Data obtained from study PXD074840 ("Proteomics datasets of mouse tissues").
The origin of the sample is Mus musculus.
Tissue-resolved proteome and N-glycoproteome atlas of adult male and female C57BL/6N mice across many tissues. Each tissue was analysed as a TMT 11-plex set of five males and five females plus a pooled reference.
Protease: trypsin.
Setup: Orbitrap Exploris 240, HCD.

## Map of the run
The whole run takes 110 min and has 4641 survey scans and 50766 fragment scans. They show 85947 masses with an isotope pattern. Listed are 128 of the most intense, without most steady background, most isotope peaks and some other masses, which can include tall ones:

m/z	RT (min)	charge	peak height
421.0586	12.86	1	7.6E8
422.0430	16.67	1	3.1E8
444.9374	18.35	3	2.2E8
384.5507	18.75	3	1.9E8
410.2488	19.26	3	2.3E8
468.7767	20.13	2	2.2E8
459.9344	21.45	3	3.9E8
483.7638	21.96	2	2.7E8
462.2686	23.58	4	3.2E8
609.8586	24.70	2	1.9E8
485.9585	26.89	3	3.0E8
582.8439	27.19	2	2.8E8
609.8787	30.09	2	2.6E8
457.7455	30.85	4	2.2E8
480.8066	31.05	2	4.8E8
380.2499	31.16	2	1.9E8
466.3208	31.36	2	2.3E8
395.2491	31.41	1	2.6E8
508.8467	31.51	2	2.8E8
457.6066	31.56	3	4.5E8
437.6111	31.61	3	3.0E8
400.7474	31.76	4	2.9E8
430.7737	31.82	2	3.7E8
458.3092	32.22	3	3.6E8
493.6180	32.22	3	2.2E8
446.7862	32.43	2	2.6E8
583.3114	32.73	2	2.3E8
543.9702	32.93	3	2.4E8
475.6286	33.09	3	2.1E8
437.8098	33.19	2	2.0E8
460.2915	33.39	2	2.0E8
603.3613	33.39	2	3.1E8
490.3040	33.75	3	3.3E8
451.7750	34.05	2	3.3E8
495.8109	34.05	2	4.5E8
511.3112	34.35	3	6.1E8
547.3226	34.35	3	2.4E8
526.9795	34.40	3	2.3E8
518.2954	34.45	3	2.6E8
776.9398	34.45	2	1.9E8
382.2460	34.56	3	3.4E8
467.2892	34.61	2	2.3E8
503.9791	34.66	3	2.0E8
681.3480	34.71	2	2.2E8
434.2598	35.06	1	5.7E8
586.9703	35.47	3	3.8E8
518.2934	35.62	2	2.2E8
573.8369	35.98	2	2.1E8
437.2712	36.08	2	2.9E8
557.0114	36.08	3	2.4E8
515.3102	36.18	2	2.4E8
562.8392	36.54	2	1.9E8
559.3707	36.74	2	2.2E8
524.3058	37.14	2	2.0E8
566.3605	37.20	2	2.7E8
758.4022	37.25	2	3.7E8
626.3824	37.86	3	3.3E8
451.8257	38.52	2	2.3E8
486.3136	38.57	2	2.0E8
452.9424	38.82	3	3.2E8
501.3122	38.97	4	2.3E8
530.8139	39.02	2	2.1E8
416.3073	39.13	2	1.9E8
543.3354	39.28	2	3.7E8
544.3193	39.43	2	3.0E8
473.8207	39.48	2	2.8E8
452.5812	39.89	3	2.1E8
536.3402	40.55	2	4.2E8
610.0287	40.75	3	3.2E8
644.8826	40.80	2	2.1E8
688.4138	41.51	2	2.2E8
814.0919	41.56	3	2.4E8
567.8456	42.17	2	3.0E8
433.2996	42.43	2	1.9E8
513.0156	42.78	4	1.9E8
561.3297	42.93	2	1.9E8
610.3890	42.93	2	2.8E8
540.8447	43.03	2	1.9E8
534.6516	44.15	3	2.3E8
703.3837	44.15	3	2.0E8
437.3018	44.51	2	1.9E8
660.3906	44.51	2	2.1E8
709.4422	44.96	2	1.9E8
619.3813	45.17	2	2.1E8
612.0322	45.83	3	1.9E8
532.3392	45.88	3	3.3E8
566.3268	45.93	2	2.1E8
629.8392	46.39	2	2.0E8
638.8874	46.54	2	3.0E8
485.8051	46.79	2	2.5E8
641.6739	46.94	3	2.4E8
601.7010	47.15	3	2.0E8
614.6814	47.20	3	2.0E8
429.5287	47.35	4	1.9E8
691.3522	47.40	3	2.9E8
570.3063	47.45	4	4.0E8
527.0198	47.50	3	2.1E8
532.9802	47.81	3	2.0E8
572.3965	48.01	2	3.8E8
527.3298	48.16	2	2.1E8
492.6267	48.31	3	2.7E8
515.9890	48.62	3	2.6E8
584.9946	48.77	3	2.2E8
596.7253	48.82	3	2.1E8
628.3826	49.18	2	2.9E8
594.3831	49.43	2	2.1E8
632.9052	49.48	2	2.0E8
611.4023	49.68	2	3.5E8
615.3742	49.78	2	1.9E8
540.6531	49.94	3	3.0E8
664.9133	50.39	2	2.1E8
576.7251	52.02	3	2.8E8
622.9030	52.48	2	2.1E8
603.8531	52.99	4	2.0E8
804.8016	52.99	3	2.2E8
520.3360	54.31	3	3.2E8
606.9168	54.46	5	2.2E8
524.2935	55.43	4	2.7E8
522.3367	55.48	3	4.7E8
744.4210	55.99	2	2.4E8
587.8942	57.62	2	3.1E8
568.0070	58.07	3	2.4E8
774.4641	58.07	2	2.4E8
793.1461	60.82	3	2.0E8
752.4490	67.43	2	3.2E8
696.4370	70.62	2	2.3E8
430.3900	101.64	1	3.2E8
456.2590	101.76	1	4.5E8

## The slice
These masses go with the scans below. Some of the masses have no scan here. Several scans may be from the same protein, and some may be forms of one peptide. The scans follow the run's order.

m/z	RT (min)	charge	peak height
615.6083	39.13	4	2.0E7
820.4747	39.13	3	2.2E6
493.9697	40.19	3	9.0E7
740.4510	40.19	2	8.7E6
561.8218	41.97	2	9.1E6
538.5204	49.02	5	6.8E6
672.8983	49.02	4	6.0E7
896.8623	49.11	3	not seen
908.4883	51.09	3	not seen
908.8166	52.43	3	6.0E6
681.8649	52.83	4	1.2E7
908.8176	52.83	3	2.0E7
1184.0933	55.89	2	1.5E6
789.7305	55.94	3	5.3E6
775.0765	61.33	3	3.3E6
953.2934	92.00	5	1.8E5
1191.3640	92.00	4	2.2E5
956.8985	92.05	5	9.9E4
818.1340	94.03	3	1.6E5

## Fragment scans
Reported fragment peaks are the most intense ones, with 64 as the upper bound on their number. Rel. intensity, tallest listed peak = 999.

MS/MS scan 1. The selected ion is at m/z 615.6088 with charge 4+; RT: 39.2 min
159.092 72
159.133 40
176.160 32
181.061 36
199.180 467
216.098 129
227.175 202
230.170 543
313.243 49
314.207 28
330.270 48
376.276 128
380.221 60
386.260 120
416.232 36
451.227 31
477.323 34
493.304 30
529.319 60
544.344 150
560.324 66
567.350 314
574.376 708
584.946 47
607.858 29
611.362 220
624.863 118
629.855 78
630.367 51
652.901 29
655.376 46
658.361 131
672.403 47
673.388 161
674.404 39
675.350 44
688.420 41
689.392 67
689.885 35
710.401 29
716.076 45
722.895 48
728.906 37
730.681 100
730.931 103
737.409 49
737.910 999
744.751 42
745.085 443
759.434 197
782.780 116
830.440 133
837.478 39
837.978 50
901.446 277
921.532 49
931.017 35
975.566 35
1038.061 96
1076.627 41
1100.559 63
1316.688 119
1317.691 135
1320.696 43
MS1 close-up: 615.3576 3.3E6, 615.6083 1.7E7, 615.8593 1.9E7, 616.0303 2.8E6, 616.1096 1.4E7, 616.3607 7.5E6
Ion assignments: y1 376.276, y2 477.323, y3 574.376, y6++ 567.350, y7++ 624.863, y9++ 737.910, y10+++ 611.362, y11+++ 673.388, y12+++ 716.076, y13+++ 745.085, y14+++ 782.780, b2 227.175, b3 314.207, b6++ 493.304, y9-H2O++ 728.906, a2 199.180, int(SQ) 216.098, int(WK(+229.16)) 544.344, int(DSK(+229.16)) 560.324, int(QWK(+229.16)) 672.403, int(DSK(+229.16)D) 675.350, int(SQWK(+229.16)) 759.434, int(PEDSK(+229.16)D) 901.446, Imm-W 159.092, cleaved tag 230.170
Putative IDs:
1) ILSQWK(+229.16)PEDSK(+229.16)DPTK(+229.16)	0.99
Protein: Kynurenine/alpha-aminoadipate aminotransferase, mitochondrial (Aadat, Q9WVM8)

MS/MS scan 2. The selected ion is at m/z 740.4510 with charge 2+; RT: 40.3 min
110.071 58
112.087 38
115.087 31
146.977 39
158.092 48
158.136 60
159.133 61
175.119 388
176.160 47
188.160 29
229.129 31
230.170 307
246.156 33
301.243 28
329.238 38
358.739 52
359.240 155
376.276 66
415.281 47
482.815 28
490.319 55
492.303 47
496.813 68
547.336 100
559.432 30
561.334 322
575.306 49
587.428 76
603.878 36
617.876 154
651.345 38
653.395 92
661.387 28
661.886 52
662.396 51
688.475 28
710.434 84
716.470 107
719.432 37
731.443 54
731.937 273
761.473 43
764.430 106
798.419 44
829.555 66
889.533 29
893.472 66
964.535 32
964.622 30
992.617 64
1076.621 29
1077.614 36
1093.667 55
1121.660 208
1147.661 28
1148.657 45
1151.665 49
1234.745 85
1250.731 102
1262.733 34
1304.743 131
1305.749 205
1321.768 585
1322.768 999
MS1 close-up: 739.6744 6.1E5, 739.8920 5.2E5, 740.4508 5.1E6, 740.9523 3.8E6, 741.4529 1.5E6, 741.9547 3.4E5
Ion assignments: y1 175.119, y2 246.156, y3 359.240, y5 651.345, y6 764.430, y7 893.472, b1 587.428, b2 716.470, b3 829.555, b4 992.617, b4++ 496.813, b5 1121.660, b5++ 561.334, b6 1234.745, b6++ 617.876, b7++ 653.395, y1-NH3 158.092, y2-NH3 229.129, a1 559.432, a2 688.475, a4 964.622, a5 1093.667, parent-H2O++ 731.443, parent-NH3++ 731.937, Imm-R-NH3 112.087, cleaved tag 230.170
Putative IDs:
1) (+229.16)-K(+229.16)EIYELAR	0.99
Protein: Kynurenine/alpha-aminoadipate aminotransferase, mitochondrial (Aadat, Q9WVM8)

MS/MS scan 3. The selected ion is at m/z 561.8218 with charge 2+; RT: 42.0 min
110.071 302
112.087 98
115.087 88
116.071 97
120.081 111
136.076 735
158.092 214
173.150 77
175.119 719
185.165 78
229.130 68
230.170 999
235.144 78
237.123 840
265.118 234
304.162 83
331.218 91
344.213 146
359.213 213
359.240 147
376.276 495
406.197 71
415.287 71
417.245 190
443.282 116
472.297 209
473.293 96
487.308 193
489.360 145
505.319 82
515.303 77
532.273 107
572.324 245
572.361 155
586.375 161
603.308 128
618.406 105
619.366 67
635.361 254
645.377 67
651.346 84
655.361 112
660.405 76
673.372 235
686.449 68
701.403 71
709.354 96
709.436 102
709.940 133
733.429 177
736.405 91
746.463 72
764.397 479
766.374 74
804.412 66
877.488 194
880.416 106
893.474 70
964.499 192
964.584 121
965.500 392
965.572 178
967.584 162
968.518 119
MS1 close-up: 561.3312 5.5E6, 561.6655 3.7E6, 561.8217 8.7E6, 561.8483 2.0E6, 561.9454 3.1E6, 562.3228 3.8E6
Against scan 2, the neutral mass is about 357.26 Da lighter. Recurring here: that scan's y1, y3 and y5. Shifted by that mass: scan 2's b2 to 359.213 (b1 here), b3 to 472.297 (b2 here), b4 to 635.361 (b3 here), b5 to 764.397 (b4 here), b6 to 877.488 (b5 here).
Ion assignments: y1 175.119, y3 359.240, y5 651.346, b1 359.213, b2 472.297, b3 635.361, b4 764.397, b5 877.488, y1-NH3 158.092, y2-NH3 229.130, a1 331.218, a4 736.405, int(IYE) 406.197, Imm-R-NH3 112.087, Imm-Y 136.076, cleaved tag 230.170
Putative IDs:
1) (+229.16)-EIYELAR	0.98
Protein: Kynurenine/alpha-aminoadipate aminotransferase, mitochondrial (Aadat, Q9WVM8)

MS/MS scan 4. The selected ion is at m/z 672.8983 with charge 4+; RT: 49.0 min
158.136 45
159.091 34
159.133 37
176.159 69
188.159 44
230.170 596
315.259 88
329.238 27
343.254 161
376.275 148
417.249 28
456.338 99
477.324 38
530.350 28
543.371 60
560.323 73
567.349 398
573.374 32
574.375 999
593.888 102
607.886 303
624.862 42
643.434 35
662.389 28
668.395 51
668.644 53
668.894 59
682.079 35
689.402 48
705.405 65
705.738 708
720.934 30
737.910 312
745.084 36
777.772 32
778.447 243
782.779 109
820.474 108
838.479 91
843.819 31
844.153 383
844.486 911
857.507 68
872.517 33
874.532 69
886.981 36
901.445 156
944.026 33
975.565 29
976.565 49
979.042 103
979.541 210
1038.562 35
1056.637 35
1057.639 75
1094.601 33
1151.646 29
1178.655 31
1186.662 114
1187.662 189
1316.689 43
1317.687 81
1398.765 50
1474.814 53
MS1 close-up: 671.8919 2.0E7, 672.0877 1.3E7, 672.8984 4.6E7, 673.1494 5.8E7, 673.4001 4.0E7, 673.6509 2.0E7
Against scan 1, this peptide measures about 229.16 Da heavier. Shared peaks include scan 1's y1, y2, y3, y6++, y7++, y9++, y13+++ and y14+++. Shifted by that mass, divided by the ion's charge: that scan's b2 to 456.338, b3 to 543.371, b6++ to 607.886.
Ion assignments: y1 376.275, y2 477.324, y3 574.375, y4 689.402, y6++ 567.349, y7++ 624.862, y9 1474.814, y9++ 737.910, y13+++ 745.084, y14+++ 782.779, b1 343.254, b2 456.338, b3 543.371, b5 857.507, b6++ 607.886, b8++ 720.934, b9++ 778.447, b12+++ 705.738, a1 315.259, parent-H2O++++ 668.395, parent-NH3++++ 668.644, int(DSK(+229.16)) 560.323, int(PEDSK(+229.16)D) 901.445, Imm-W 159.091, cleaved tag 230.170, parent-NH3++++ iso1 668.894
Putative IDs:
1) (+229.16)-ILSQWK(+229.16)PEDSK(+229.16)DPTK(+229.16)	0.99
Protein: Kynurenine/alpha-aminoadipate aminotransferase, mitochondrial (Aadat, Q9WVM8)

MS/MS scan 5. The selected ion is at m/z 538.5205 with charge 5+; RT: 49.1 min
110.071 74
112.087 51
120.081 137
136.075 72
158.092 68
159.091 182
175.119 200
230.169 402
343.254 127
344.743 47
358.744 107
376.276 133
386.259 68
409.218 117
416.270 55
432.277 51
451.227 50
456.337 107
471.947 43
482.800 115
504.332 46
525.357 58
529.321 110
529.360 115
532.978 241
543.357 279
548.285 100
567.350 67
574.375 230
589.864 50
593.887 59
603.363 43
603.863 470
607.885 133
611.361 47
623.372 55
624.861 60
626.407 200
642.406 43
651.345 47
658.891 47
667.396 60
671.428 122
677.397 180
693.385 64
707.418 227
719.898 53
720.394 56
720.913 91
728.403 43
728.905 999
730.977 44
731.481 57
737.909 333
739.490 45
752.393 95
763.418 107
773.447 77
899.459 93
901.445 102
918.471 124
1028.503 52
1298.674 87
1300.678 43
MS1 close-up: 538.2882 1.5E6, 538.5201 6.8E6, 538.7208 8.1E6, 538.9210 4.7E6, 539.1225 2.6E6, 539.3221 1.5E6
Same neutral mass as scan 4, at another charge and at about the same time. Recurring here: that scan's b1, b2, b6++, y1, y3, y6++, y7++ and y9++.
Ion assignments: y1 376.276, y3 574.375, y6++ 567.350, y7++ 624.861, y9++ 737.909, y10+++ 611.361, b1 343.254, b2 456.337, b4 671.428, b6++ 607.885, b11+++ 667.396, y9-H2O++ 728.905, b3-H2O 525.357, int(PEDSK(+229.16)D) 901.445, Imm-W 159.091, cleaved tag 230.169
Putative IDs:
1) (+229.16)-ILSQWK(+229.16)PEDSK(+229.16)DPTK(+229.16)	0.99
Protein: Kynurenine/alpha-aminoadipate aminotransferase, mitochondrial (Aadat, Q9WVM8)

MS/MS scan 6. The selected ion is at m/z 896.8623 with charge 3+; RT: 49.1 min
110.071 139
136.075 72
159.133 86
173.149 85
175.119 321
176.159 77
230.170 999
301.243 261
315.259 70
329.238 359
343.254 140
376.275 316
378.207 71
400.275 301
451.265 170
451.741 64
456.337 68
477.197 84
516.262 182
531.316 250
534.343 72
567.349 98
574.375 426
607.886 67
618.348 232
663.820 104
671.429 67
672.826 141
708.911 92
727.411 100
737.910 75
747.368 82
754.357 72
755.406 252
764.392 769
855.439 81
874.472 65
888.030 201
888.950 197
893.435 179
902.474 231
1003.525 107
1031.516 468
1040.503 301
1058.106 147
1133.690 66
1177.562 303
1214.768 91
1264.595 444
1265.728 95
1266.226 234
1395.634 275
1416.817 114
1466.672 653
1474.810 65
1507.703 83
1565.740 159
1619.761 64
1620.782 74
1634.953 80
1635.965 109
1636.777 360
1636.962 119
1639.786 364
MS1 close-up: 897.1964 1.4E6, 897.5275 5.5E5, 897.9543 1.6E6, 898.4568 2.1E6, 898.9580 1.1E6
Same neutral mass as scan 4, at another charge and at about the same time. Shared peaks include scan 4's b1, b2, b6++, y1, y3, y6++, y9 and y9++.
Ion assignments: y1 376.275, y3 574.375, y6 1133.690, y6++ 567.349, y9 1474.810, y9++ 737.910, b1 343.254, b2 456.337, b4 671.429, b6 1214.768, b6++ 607.886, b12++ 1058.106, a1 315.259, cleaved tag 230.170
Putative IDs:
1) (+229.16)-ILSQWK(+229.16)PEDSK(+229.16)DPTK(+229.16)	0.90
Protein: Kynurenine/alpha-aminoadipate aminotransferase, mitochondrial (Aadat, Q9WVM8)

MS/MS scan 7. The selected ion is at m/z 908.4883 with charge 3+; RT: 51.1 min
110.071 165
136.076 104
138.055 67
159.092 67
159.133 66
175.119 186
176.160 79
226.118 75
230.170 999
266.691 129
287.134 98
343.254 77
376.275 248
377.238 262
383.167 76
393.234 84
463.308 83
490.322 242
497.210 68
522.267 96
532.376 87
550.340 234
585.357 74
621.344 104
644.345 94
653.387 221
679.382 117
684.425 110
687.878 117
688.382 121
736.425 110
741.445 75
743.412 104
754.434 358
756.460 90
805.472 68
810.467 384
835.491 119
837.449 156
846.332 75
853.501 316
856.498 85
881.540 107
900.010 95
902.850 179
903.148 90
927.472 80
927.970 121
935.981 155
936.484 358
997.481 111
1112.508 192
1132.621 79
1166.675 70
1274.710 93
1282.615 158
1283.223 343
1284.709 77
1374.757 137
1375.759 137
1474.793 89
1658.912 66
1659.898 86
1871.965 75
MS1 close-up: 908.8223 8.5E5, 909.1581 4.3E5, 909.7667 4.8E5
Ion assignments: y1 376.275, y2 532.376, y2++ 266.691, y5 805.472, y11 1374.757, y11++ 687.878, y16++ 935.981, b1 377.238, b2 490.322, b3 653.387, b4 754.434, b5 853.501, y16-NH3++ 927.472, b4-H2O 736.425, b5-H2O 835.491, int(PNGN) 383.167, int(PNGNN) 497.210, Imm-Y 136.076, cleaved tag 230.170, y11++ iso1 688.382, y16-NH3++ iso1 927.970, y11 iso1 1375.759
Putative IDs:
1) (+229.16)-FLYTVPNGNNPTGNSLTGDRK(+229.16)	0.90
Protein: Kynurenine/alpha-aminoadipate aminotransferase, mitochondrial (Aadat, Q9WVM8)

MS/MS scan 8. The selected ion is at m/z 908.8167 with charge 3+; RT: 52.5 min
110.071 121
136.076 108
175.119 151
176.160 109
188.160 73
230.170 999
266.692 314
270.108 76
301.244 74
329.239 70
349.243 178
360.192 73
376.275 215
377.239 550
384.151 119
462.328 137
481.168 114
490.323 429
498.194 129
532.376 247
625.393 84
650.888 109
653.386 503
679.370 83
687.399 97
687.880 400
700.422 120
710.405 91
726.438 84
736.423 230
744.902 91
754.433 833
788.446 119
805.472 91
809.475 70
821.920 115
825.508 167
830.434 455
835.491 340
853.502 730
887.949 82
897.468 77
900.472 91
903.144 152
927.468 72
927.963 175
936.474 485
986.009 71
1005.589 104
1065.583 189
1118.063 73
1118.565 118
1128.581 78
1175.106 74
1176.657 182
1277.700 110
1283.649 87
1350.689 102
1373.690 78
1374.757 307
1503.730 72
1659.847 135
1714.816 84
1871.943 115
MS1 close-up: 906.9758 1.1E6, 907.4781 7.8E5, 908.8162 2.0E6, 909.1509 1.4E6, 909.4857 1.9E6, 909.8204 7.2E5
Against scan 7, the neutral mass is about 0.99 Da heavier. Recurring here: that scan's b4, b5, y1, y2, y2++, y5, y11 and y11++. Moved by the same mass, divided by the ion's charge: scan 7's y16++ to 936.474.
Ion assignments: y1 376.275, y2 532.376, y2++ 266.692, y5 805.472, y7 1005.589, y9 1176.657, y10 1277.700, y11 1374.757, y11++ 687.880, y12++ 744.902, y14 1659.847, y14++ 830.434, y15++ 887.949, y16 1871.943, y16++ 936.474, y17++ 986.009, y19++ 1118.063, b1 377.239, b2 490.323, b3 653.386, b4 754.433, b5 853.502, b7 1065.583, b10 1350.689, y4-NH3 687.399, y5-NH3 788.446, y11-NH3++ 679.370, y14-NH3++ 821.920, y16-H2O++ 927.468, y16-NH3++ 927.963, b4-H2O 736.423, b5-H2O 835.491, a1 349.243, a2 462.328, a3 625.393, a4 726.438, a5 825.508, parent-NH3+++ 903.144, int(PN(+0.98)G) 270.108, int(PN(+0.98)GN) 384.151, int(PN(+0.98)GNN) 498.194, Imm-Y 136.076, cleaved tag 230.170, y19++ iso1 1118.565
Putative IDs:
1) (+229.16)-FLYTVPN(+0.98)GNNPTGNSLTGDRK(+229.16)	0.99
Protein: Kynurenine/alpha-aminoadipate aminotransferase, mitochondrial (Aadat, Q9WVM8)

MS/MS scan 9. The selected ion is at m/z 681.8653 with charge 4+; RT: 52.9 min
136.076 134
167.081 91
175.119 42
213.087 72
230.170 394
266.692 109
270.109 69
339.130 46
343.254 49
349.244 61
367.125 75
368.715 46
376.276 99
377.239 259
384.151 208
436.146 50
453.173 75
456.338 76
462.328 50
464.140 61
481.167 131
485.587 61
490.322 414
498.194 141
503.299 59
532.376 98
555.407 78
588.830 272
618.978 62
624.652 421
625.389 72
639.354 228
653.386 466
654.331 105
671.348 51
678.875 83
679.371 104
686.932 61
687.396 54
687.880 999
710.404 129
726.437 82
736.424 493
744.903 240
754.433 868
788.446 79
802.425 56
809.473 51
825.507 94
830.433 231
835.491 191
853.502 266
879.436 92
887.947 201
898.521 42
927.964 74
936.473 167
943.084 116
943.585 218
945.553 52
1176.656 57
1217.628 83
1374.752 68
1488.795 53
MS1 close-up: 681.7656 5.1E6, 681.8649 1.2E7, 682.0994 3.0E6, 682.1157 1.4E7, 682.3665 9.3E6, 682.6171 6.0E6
The same neutral mass as scan 8, in a different charge state and at about the same time. The peaks in common include that scan's y2++, y9, y11, y11++, y12++, y14++, y15++ and y16++.
Ion assignments: y1 376.276, y2 532.376, y2++ 266.692, y7++ 503.299, y9 1176.656, y9++ 588.830, y10++ 639.354, y11 1374.752, y11++ 687.880, y12 1488.795, y12++ 744.903, y14++ 830.433, y15++ 887.947, y16++ 936.473, y16+++ 624.652, b1 377.239, b2 490.322, b3 653.386, b4 754.433, b5 853.502, y4-NH3 687.396, y5-NH3 788.446, y11-H2O++ 678.875, y11-NH3++ 679.371, y15-NH3++ 879.436, y16-NH3++ 927.964, b4-H2O 736.424, b5-H2O 835.491, a1 349.244, a2 462.328, a3 625.389, a4 726.437, a5 825.507, int(PN(+0.98)) 213.087, int(PN(+0.98)G) 270.109, int(PN(+0.98)GN) 384.151, int(PN(+0.98)GNN) 498.194, Imm-Y 136.076, cleaved tag 230.170
Putative IDs:
1) (+229.16)-FLYTVPN(+0.98)GNNPTGNSLTGDRK(+229.16)	0.90
Protein: Kynurenine/alpha-aminoadipate aminotransferase, mitochondrial (Aadat, Q9WVM8)

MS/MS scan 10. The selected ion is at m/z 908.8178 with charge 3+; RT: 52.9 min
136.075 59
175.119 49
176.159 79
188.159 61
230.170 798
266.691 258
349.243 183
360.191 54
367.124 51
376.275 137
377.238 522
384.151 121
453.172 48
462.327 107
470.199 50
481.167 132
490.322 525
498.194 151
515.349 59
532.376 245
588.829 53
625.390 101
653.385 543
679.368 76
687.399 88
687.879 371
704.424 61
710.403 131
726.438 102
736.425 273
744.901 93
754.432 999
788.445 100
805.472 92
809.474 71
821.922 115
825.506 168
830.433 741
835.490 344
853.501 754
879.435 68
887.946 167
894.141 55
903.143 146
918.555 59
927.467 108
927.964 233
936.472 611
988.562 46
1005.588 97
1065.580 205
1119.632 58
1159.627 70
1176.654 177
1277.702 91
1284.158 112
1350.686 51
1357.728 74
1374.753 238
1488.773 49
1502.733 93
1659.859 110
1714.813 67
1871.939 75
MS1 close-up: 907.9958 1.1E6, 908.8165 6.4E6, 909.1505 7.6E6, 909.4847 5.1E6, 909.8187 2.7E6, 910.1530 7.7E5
The same neutral mass as scan 9, at another charge and at about the same time. Recurring here: scan 9's y9, y9++, y11, y11++, y12++, y14++, y15++ and y16++.
Ion assignments: y1 376.275, y2 532.376, y2++ 266.691, y4 704.424, y5 805.472, y6 918.555, y7 1005.588, y8 1119.632, y9 1176.654, y9++ 588.829, y10 1277.702, y11 1374.753, y11++ 687.879, y12++ 744.901, y14 1659.859, y14++ 830.433, y15++ 887.946, y16 1871.939, y16++ 936.472, b1 377.238, b2 490.322, b3 653.385, b4 754.432, b5 853.501, b7 1065.580, b10 1350.686, y2-NH3 515.349, y4-NH3 687.399, y5-NH3 788.445, y7-NH3 988.562, y9-NH3 1159.627, y11-NH3 1357.728, y11-NH3++ 679.368, y14-NH3++ 821.922, y15-NH3++ 879.435, y16-H2O++ 927.467, y16-NH3++ 927.964, b4-H2O 736.425, b5-H2O 835.490, a1 349.243, a2 462.327, a3 625.390, a4 726.438, a5 825.506, parent-NH3+++ 903.143, int(PN(+0.98)GN) 384.151, int(PN(+0.98)GNN) 498.194, Imm-Y 136.075, cleaved tag 230.170
Putative IDs:
1) (+229.16)-FLYTVPN(+0.98)GNNPTGNSLTGDRK(+229.16)	0.99
Protein: Kynurenine/alpha-aminoadipate aminotransferase, mitochondrial (Aadat, Q9WVM8)

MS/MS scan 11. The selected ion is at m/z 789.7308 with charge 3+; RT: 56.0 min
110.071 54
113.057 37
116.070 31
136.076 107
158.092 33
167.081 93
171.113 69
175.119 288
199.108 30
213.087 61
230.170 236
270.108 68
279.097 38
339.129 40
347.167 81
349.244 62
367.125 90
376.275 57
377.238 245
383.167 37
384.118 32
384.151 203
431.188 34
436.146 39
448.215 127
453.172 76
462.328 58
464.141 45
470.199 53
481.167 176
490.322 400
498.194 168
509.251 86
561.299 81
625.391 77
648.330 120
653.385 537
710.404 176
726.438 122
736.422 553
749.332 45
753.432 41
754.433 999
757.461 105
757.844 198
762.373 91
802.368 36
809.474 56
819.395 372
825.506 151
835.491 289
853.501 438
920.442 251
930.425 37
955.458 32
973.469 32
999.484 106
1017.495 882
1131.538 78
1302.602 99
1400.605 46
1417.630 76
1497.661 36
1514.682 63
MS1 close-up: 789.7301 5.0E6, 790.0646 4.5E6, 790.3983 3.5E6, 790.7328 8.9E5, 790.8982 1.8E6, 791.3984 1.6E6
Compared with scan 8, this peptide measures about 357.26 Da lighter. Recurring here: that scan's b1, b2, b3, b4 and b5. Shifted by that mass: that scan's y2 to 175.119 (y1 here), y5 to 448.215 (y4 here), y7 to 648.330 (y6 here), y9 to 819.395 (y8 here), y10 to 920.442 (y9 here).
Ion assignments: y1 175.119, y3 347.167, y4 448.215, y5 561.299, y6 648.330, y7 762.373, y8 819.395, y9 920.442, y10 1017.495, y10++ 509.251, y11 1131.538, y13 1302.602, y14 1417.630, y15 1514.682, y15++ 757.844, b1 377.238, b2 490.322, b3 653.385, b4 754.433, b5 853.501, y1-NH3 158.092, y4-NH3 431.188, y8-NH3 802.368, y10-H2O 999.484, y14-NH3 1400.605, y15-NH3 1497.661, y15-NH3++ 749.332, y18-H2O++ 930.425, b4-H2O 736.422, b5-H2O 835.491, a1 349.244, a2 462.328, a3 625.391, a4 726.438, a5 825.506, int(PT-CO) 171.113, int(PT) 199.108, int(PN(+0.98)) 213.087, int(PN(+0.98)G) 270.108, int(GNNP) 383.167, int(PN(+0.98)GN) 384.151, int(PN(+0.98)GNN) 498.194, Imm-Y 136.076, cleaved tag 230.170
Putative IDs:
1) (+229.16)-FLYTVPN(+0.98)GNNPTGNSLTGDR	0.95
Protein: Kynurenine/alpha-aminoadipate aminotransferase, mitochondrial (Aadat, Q9WVM8)

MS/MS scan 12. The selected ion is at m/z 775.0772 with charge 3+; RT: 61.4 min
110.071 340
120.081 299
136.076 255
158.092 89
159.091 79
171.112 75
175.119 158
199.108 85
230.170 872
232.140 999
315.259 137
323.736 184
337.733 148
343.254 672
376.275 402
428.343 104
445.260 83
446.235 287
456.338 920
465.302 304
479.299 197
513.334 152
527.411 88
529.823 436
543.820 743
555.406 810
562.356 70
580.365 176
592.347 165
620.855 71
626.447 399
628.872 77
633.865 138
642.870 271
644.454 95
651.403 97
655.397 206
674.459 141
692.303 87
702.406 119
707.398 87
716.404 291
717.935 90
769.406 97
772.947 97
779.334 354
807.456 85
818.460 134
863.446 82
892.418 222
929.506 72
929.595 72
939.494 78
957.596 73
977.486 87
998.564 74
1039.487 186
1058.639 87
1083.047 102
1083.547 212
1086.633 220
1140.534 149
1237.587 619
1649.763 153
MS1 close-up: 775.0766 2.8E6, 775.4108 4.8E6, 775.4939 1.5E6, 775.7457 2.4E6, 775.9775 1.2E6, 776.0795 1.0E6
Ion assignments: y1 175.119, y2 232.140, y4 446.235, y6 692.303, y7 779.334, y8 892.418, y9 1039.487, y10 1140.534, y11 1237.587, y14 1649.763, b2 674.459, b2++ 337.733, b4 957.596, b4++ 479.299, b5 1086.633, b5++ 543.820, b6++ 592.347, b7++ 642.870, b8++ 716.404, b9++ 772.947, b12++ 939.494, y1-NH3 158.092, b7-H2O++ 633.865, b8-H2O++ 707.398, b10-H2O++ 807.456, a4 929.595, a5 1058.639, parent-NH3+++ 769.406, int(PT-CO) 171.112, int(PT) 199.108, Imm-F 120.081, Imm-W 159.091, cleaved tag 230.170
Putative IDs:
1) (+229.16)-SK(+229.16)PWEPTFLSMDVDGR	0.99
Protein: Kynurenine/alpha-aminoadipate aminotransferase, mitochondrial (Aadat, Q9WVM8)

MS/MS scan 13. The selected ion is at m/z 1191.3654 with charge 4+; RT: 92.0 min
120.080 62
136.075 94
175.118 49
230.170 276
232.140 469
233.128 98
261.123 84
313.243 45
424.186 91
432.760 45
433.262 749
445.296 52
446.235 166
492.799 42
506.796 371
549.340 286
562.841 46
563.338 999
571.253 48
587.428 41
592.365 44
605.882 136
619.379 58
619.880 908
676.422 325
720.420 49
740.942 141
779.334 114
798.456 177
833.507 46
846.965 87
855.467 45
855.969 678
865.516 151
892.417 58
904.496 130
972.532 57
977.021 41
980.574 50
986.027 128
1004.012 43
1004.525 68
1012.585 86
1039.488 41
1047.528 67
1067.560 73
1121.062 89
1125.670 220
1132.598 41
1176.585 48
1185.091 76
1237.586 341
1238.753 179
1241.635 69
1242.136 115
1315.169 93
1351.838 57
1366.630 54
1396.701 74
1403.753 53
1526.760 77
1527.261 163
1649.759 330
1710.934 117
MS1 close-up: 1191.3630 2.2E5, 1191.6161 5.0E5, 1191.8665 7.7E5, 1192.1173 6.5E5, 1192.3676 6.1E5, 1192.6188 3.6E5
Compared with scan 12, this peptide measures about 2439.22 Da heavier. The peaks in common include scan 12's y1, y2, y4, y7, y8, y9, y11 and y14.
Ion assignments: y1 175.118, y2 232.140, y4 446.235, y7 779.334, y8 892.417, y9 1039.488, y11 1237.586, y12 1366.630, y14 1649.759, y15++ 1004.012, y16++ 1047.528, y17++ 1121.062, y18++ 1185.091, y19++ 1241.635, y20++ 1315.169, y21++ 1396.701, y23++ 1526.760, b1 587.428, b3 865.516, b3++ 433.262, b4 1012.585, b4++ 506.796, b5 1125.670, b5++ 563.338, b6 1238.753, b6++ 619.880, b7 1351.838, b7++ 676.422, b8++ 740.942, b9++ 798.456, b10 1710.934, b10++ 855.969, b11++ 904.496, b12++ 986.027, b13++ 1067.560, y18-NH3++ 1176.585, b10-H2O++ 846.965, b12-H2O++ 977.021, int(PY-CO) 233.128, int(PY) 261.123, int(PYY) 424.186, int(SK(+229.16)) 445.296, int(PYYF) 571.253, int(FSK(+229.16)) 592.365, int(QFSK(+229.16)) 720.420, Imm-F 120.080, Imm-Y 136.075, cleaved tag 230.170, y19++ iso1 1242.136, y23++ iso1 1527.261
Putative IDs:
1) (+229.16)-K(+229.16)YDFLIIEDDPYYFLQFSK(+229.16)PWEPTFLSMDVDGR	0.99
Protein: Kynurenine/alpha-aminoadipate aminotransferase, mitochondrial (Aadat, Q9WVM8)

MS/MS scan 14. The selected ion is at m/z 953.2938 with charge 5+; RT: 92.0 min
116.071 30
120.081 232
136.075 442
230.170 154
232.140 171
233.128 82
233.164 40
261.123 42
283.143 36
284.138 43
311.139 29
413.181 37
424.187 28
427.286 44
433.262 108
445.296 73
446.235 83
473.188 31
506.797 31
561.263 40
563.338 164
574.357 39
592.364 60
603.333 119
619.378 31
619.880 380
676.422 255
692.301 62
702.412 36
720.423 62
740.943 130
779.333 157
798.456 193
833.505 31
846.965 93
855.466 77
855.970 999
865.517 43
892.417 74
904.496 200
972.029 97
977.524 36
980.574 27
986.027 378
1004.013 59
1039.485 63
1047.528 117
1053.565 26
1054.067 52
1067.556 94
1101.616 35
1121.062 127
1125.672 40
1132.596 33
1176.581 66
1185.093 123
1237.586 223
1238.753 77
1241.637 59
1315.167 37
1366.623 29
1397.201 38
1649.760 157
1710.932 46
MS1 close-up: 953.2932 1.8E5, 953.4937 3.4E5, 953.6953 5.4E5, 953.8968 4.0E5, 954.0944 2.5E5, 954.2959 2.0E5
Same neutral mass as scan 13, in a different charge state and at about the same time. The peaks in common include that scan's y12, y14, y15++, y16++, y17++, y18++, y19++ and y20++.
Ion assignments: y2 232.140, y4 446.235, y5 561.263, y6 692.301, y7 779.333, y8 892.417, y9 1039.485, y11 1237.586, y12 1366.623, y14 1649.760, y15++ 1004.013, y16++ 1047.528, y17++ 1121.062, y18++ 1185.093, y19++ 1241.637, y20++ 1315.167, b3 865.517, b3++ 433.262, b4++ 506.797, b5 1125.672, b5++ 563.338, b6 1238.753, b6++ 619.880, b7++ 676.422, b8++ 740.943, b9++ 798.456, b10 1710.932, b10++ 855.970, b11++ 904.496, b12++ 986.027, b13++ 1067.556, y18-NH3++ 1176.581, b10-H2O++ 846.965, int(PY-CO) 233.128, int(PY) 261.123, int(YF-CO) 283.143, int(PW) 284.138, int(YF) 311.139, int(PWE) 413.181, int(PYY) 424.187, int(SK(+229.16)-H2O) 427.286, int(SK(+229.16)) 445.296, int(IEDD) 473.188, int(FSK(+229.16)-H2O) 574.357, int(FSK(+229.16)) 592.364, int(QFSK(+229.16)) 720.423, Imm-F 120.081, Imm-Y 136.075, cleaved tag 230.170
Putative IDs:
1) (+229.16)-K(+229.16)YDFLIIEDDPYYFLQFSK(+229.16)PWEPTFLSMDVDGR	0.99
Protein: Kynurenine/alpha-aminoadipate aminotransferase, mitochondrial (Aadat, Q9WVM8)

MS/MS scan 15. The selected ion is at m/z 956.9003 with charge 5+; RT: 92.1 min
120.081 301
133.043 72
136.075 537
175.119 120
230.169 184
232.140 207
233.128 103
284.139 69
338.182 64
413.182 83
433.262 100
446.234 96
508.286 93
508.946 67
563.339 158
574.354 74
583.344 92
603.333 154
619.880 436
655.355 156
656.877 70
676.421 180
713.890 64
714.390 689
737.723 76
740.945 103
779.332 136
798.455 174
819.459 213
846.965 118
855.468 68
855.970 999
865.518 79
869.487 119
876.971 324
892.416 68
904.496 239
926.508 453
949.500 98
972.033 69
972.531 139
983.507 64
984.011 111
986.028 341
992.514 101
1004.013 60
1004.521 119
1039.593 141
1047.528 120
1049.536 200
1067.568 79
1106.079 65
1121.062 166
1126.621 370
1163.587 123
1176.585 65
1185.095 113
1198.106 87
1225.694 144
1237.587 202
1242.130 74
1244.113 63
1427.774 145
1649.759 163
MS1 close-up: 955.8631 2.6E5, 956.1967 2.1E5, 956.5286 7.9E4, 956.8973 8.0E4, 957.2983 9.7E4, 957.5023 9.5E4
Ion assignments: y1 175.119, y2 232.140, y4 446.234, y7 779.332, y8 892.416, y11 1237.587, y14 1649.759, y15++ 1004.013, y16++ 1047.528, y17++ 1121.062, y18++ 1185.095, b3 865.518, b3++ 433.262, b5++ 563.339, b6++ 619.880, b7++ 676.421, b8++ 740.945, b9++ 798.455, b10++ 855.970, y18-NH3++ 1176.585, b10-H2O++ 846.965, int(PW) 284.139, int(PWE) 413.182, Imm-F 120.081, Imm-Y 136.075, cleaved tag 230.169, y15++ iso1 1004.521
Putative IDs:
1) (+229.16)-K(+229.16)YDFLIIEDDP(+15.99)YYFLQFSK(+229.16)PWEPTFLSMDVDGR with an M+2 precursor	0.90
Protein: Kynurenine/alpha-aminoadipate aminotransferase, mitochondrial (Aadat, Q9WVM8)

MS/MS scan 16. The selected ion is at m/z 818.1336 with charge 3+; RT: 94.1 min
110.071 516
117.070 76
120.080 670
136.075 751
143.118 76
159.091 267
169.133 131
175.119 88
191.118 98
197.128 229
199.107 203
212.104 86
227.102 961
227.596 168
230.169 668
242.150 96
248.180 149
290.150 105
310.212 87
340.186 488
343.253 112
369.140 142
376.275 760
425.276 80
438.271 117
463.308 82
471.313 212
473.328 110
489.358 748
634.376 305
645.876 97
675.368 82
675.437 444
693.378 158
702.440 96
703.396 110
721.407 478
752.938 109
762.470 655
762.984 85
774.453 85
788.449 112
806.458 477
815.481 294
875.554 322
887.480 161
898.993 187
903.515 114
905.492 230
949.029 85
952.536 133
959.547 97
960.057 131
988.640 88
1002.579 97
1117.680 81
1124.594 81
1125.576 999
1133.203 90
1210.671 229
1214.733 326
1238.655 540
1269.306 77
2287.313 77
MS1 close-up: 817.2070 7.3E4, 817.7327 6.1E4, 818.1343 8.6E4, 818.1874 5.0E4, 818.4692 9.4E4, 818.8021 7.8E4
Ion assignments: y1 376.275, y2 489.358, y3 675.437, y4 762.470, y5 875.554, y6 988.640, y7 1117.680, y8 1214.733, y11++ 774.453, b1 343.253, b2 471.313, b3 634.376, b4 721.407, b6 905.492, b8 1125.576, b9 1238.655, b4-H2O 703.396, b6-H2O 887.480, a9 1210.671, int(PE-CO) 199.107, int(PE) 227.102, int(IPE) 340.186, Imm-Y 136.075, Imm-W 159.091, cleaved tag 230.169
Putative IDs:
1) (+229.16)-LQYSPSYGIPELLSWLK(+229.16)	0.99
Protein: Kynurenine/alpha-aminoadipate aminotransferase, mitochondrial (Aadat, Q9WVM8)

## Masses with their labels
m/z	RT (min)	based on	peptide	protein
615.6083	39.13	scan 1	ILSQWK(+229.16)PEDSK(+229.16)DPTK(+229.16)	Aadat
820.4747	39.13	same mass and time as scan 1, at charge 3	ILSQWK(+229.16)PEDSK(+229.16)DPTK(+229.16)	Aadat
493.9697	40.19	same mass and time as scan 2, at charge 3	(+229.16)-K(+229.16)EIYELAR	Aadat
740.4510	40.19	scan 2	(+229.16)-K(+229.16)EIYELAR	Aadat
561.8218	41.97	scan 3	(+229.16)-EIYELAR	Aadat
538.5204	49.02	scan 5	(+229.16)-ILSQWK(+229.16)PEDSK(+229.16)DPTK(+229.16)	Aadat
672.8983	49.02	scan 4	(+229.16)-ILSQWK(+229.16)PEDSK(+229.16)DPTK(+229.16)	Aadat
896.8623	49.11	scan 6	(+229.16)-ILSQWK(+229.16)PEDSK(+229.16)DPTK(+229.16)	Aadat
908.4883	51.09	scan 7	(+229.16)-FLYTVPNGNNPTGNSLTGDRK(+229.16)	Aadat
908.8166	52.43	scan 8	(+229.16)-FLYTVPN(+0.98)GNNPTGNSLTGDRK(+229.16)	Aadat
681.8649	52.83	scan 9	(+229.16)-FLYTVPN(+0.98)GNNPTGNSLTGDRK(+229.16)	Aadat
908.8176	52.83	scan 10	(+229.16)-FLYTVPN(+0.98)GNNPTGNSLTGDRK(+229.16)	Aadat
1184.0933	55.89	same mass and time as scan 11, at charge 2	(+229.16)-FLYTVPN(+0.98)GNNPTGNSLTGDR	Aadat
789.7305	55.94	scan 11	(+229.16)-FLYTVPN(+0.98)GNNPTGNSLTGDR	Aadat
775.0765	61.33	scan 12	(+229.16)-SK(+229.16)PWEPTFLSMDVDGR	Aadat
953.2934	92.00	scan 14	(+229.16)-K(+229.16)YDFLIIEDDPYYFLQFSK(+229.16)PWEPTFLSMDVDGR	Aadat
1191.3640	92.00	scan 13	(+229.16)-K(+229.16)YDFLIIEDDPYYFLQFSK(+229.16)PWEPTFLSMDVDGR	Aadat
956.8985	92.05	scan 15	(+229.16)-K(+229.16)YDFLIIEDDP(+15.99)YYFLQFSK(+229.16)PWEPTFLSMDVDGR with an M+2 precursor	Aadat
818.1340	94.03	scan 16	(+229.16)-LQYSPSYGIPELLSWLK(+229.16)	Aadat

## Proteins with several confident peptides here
- Scans 1, 2, 3, 4, 5, 6, 7, 8, 9, 10, 11, 12, 13, 14, 15 and 16: 8 peptides of Kynurenine/alpha-aminoadipate aminotransferase, mitochondrial (Aadat, Q9WVM8). These scans cover residues 72-88, 174-188 and 193-254 of its 425 residues.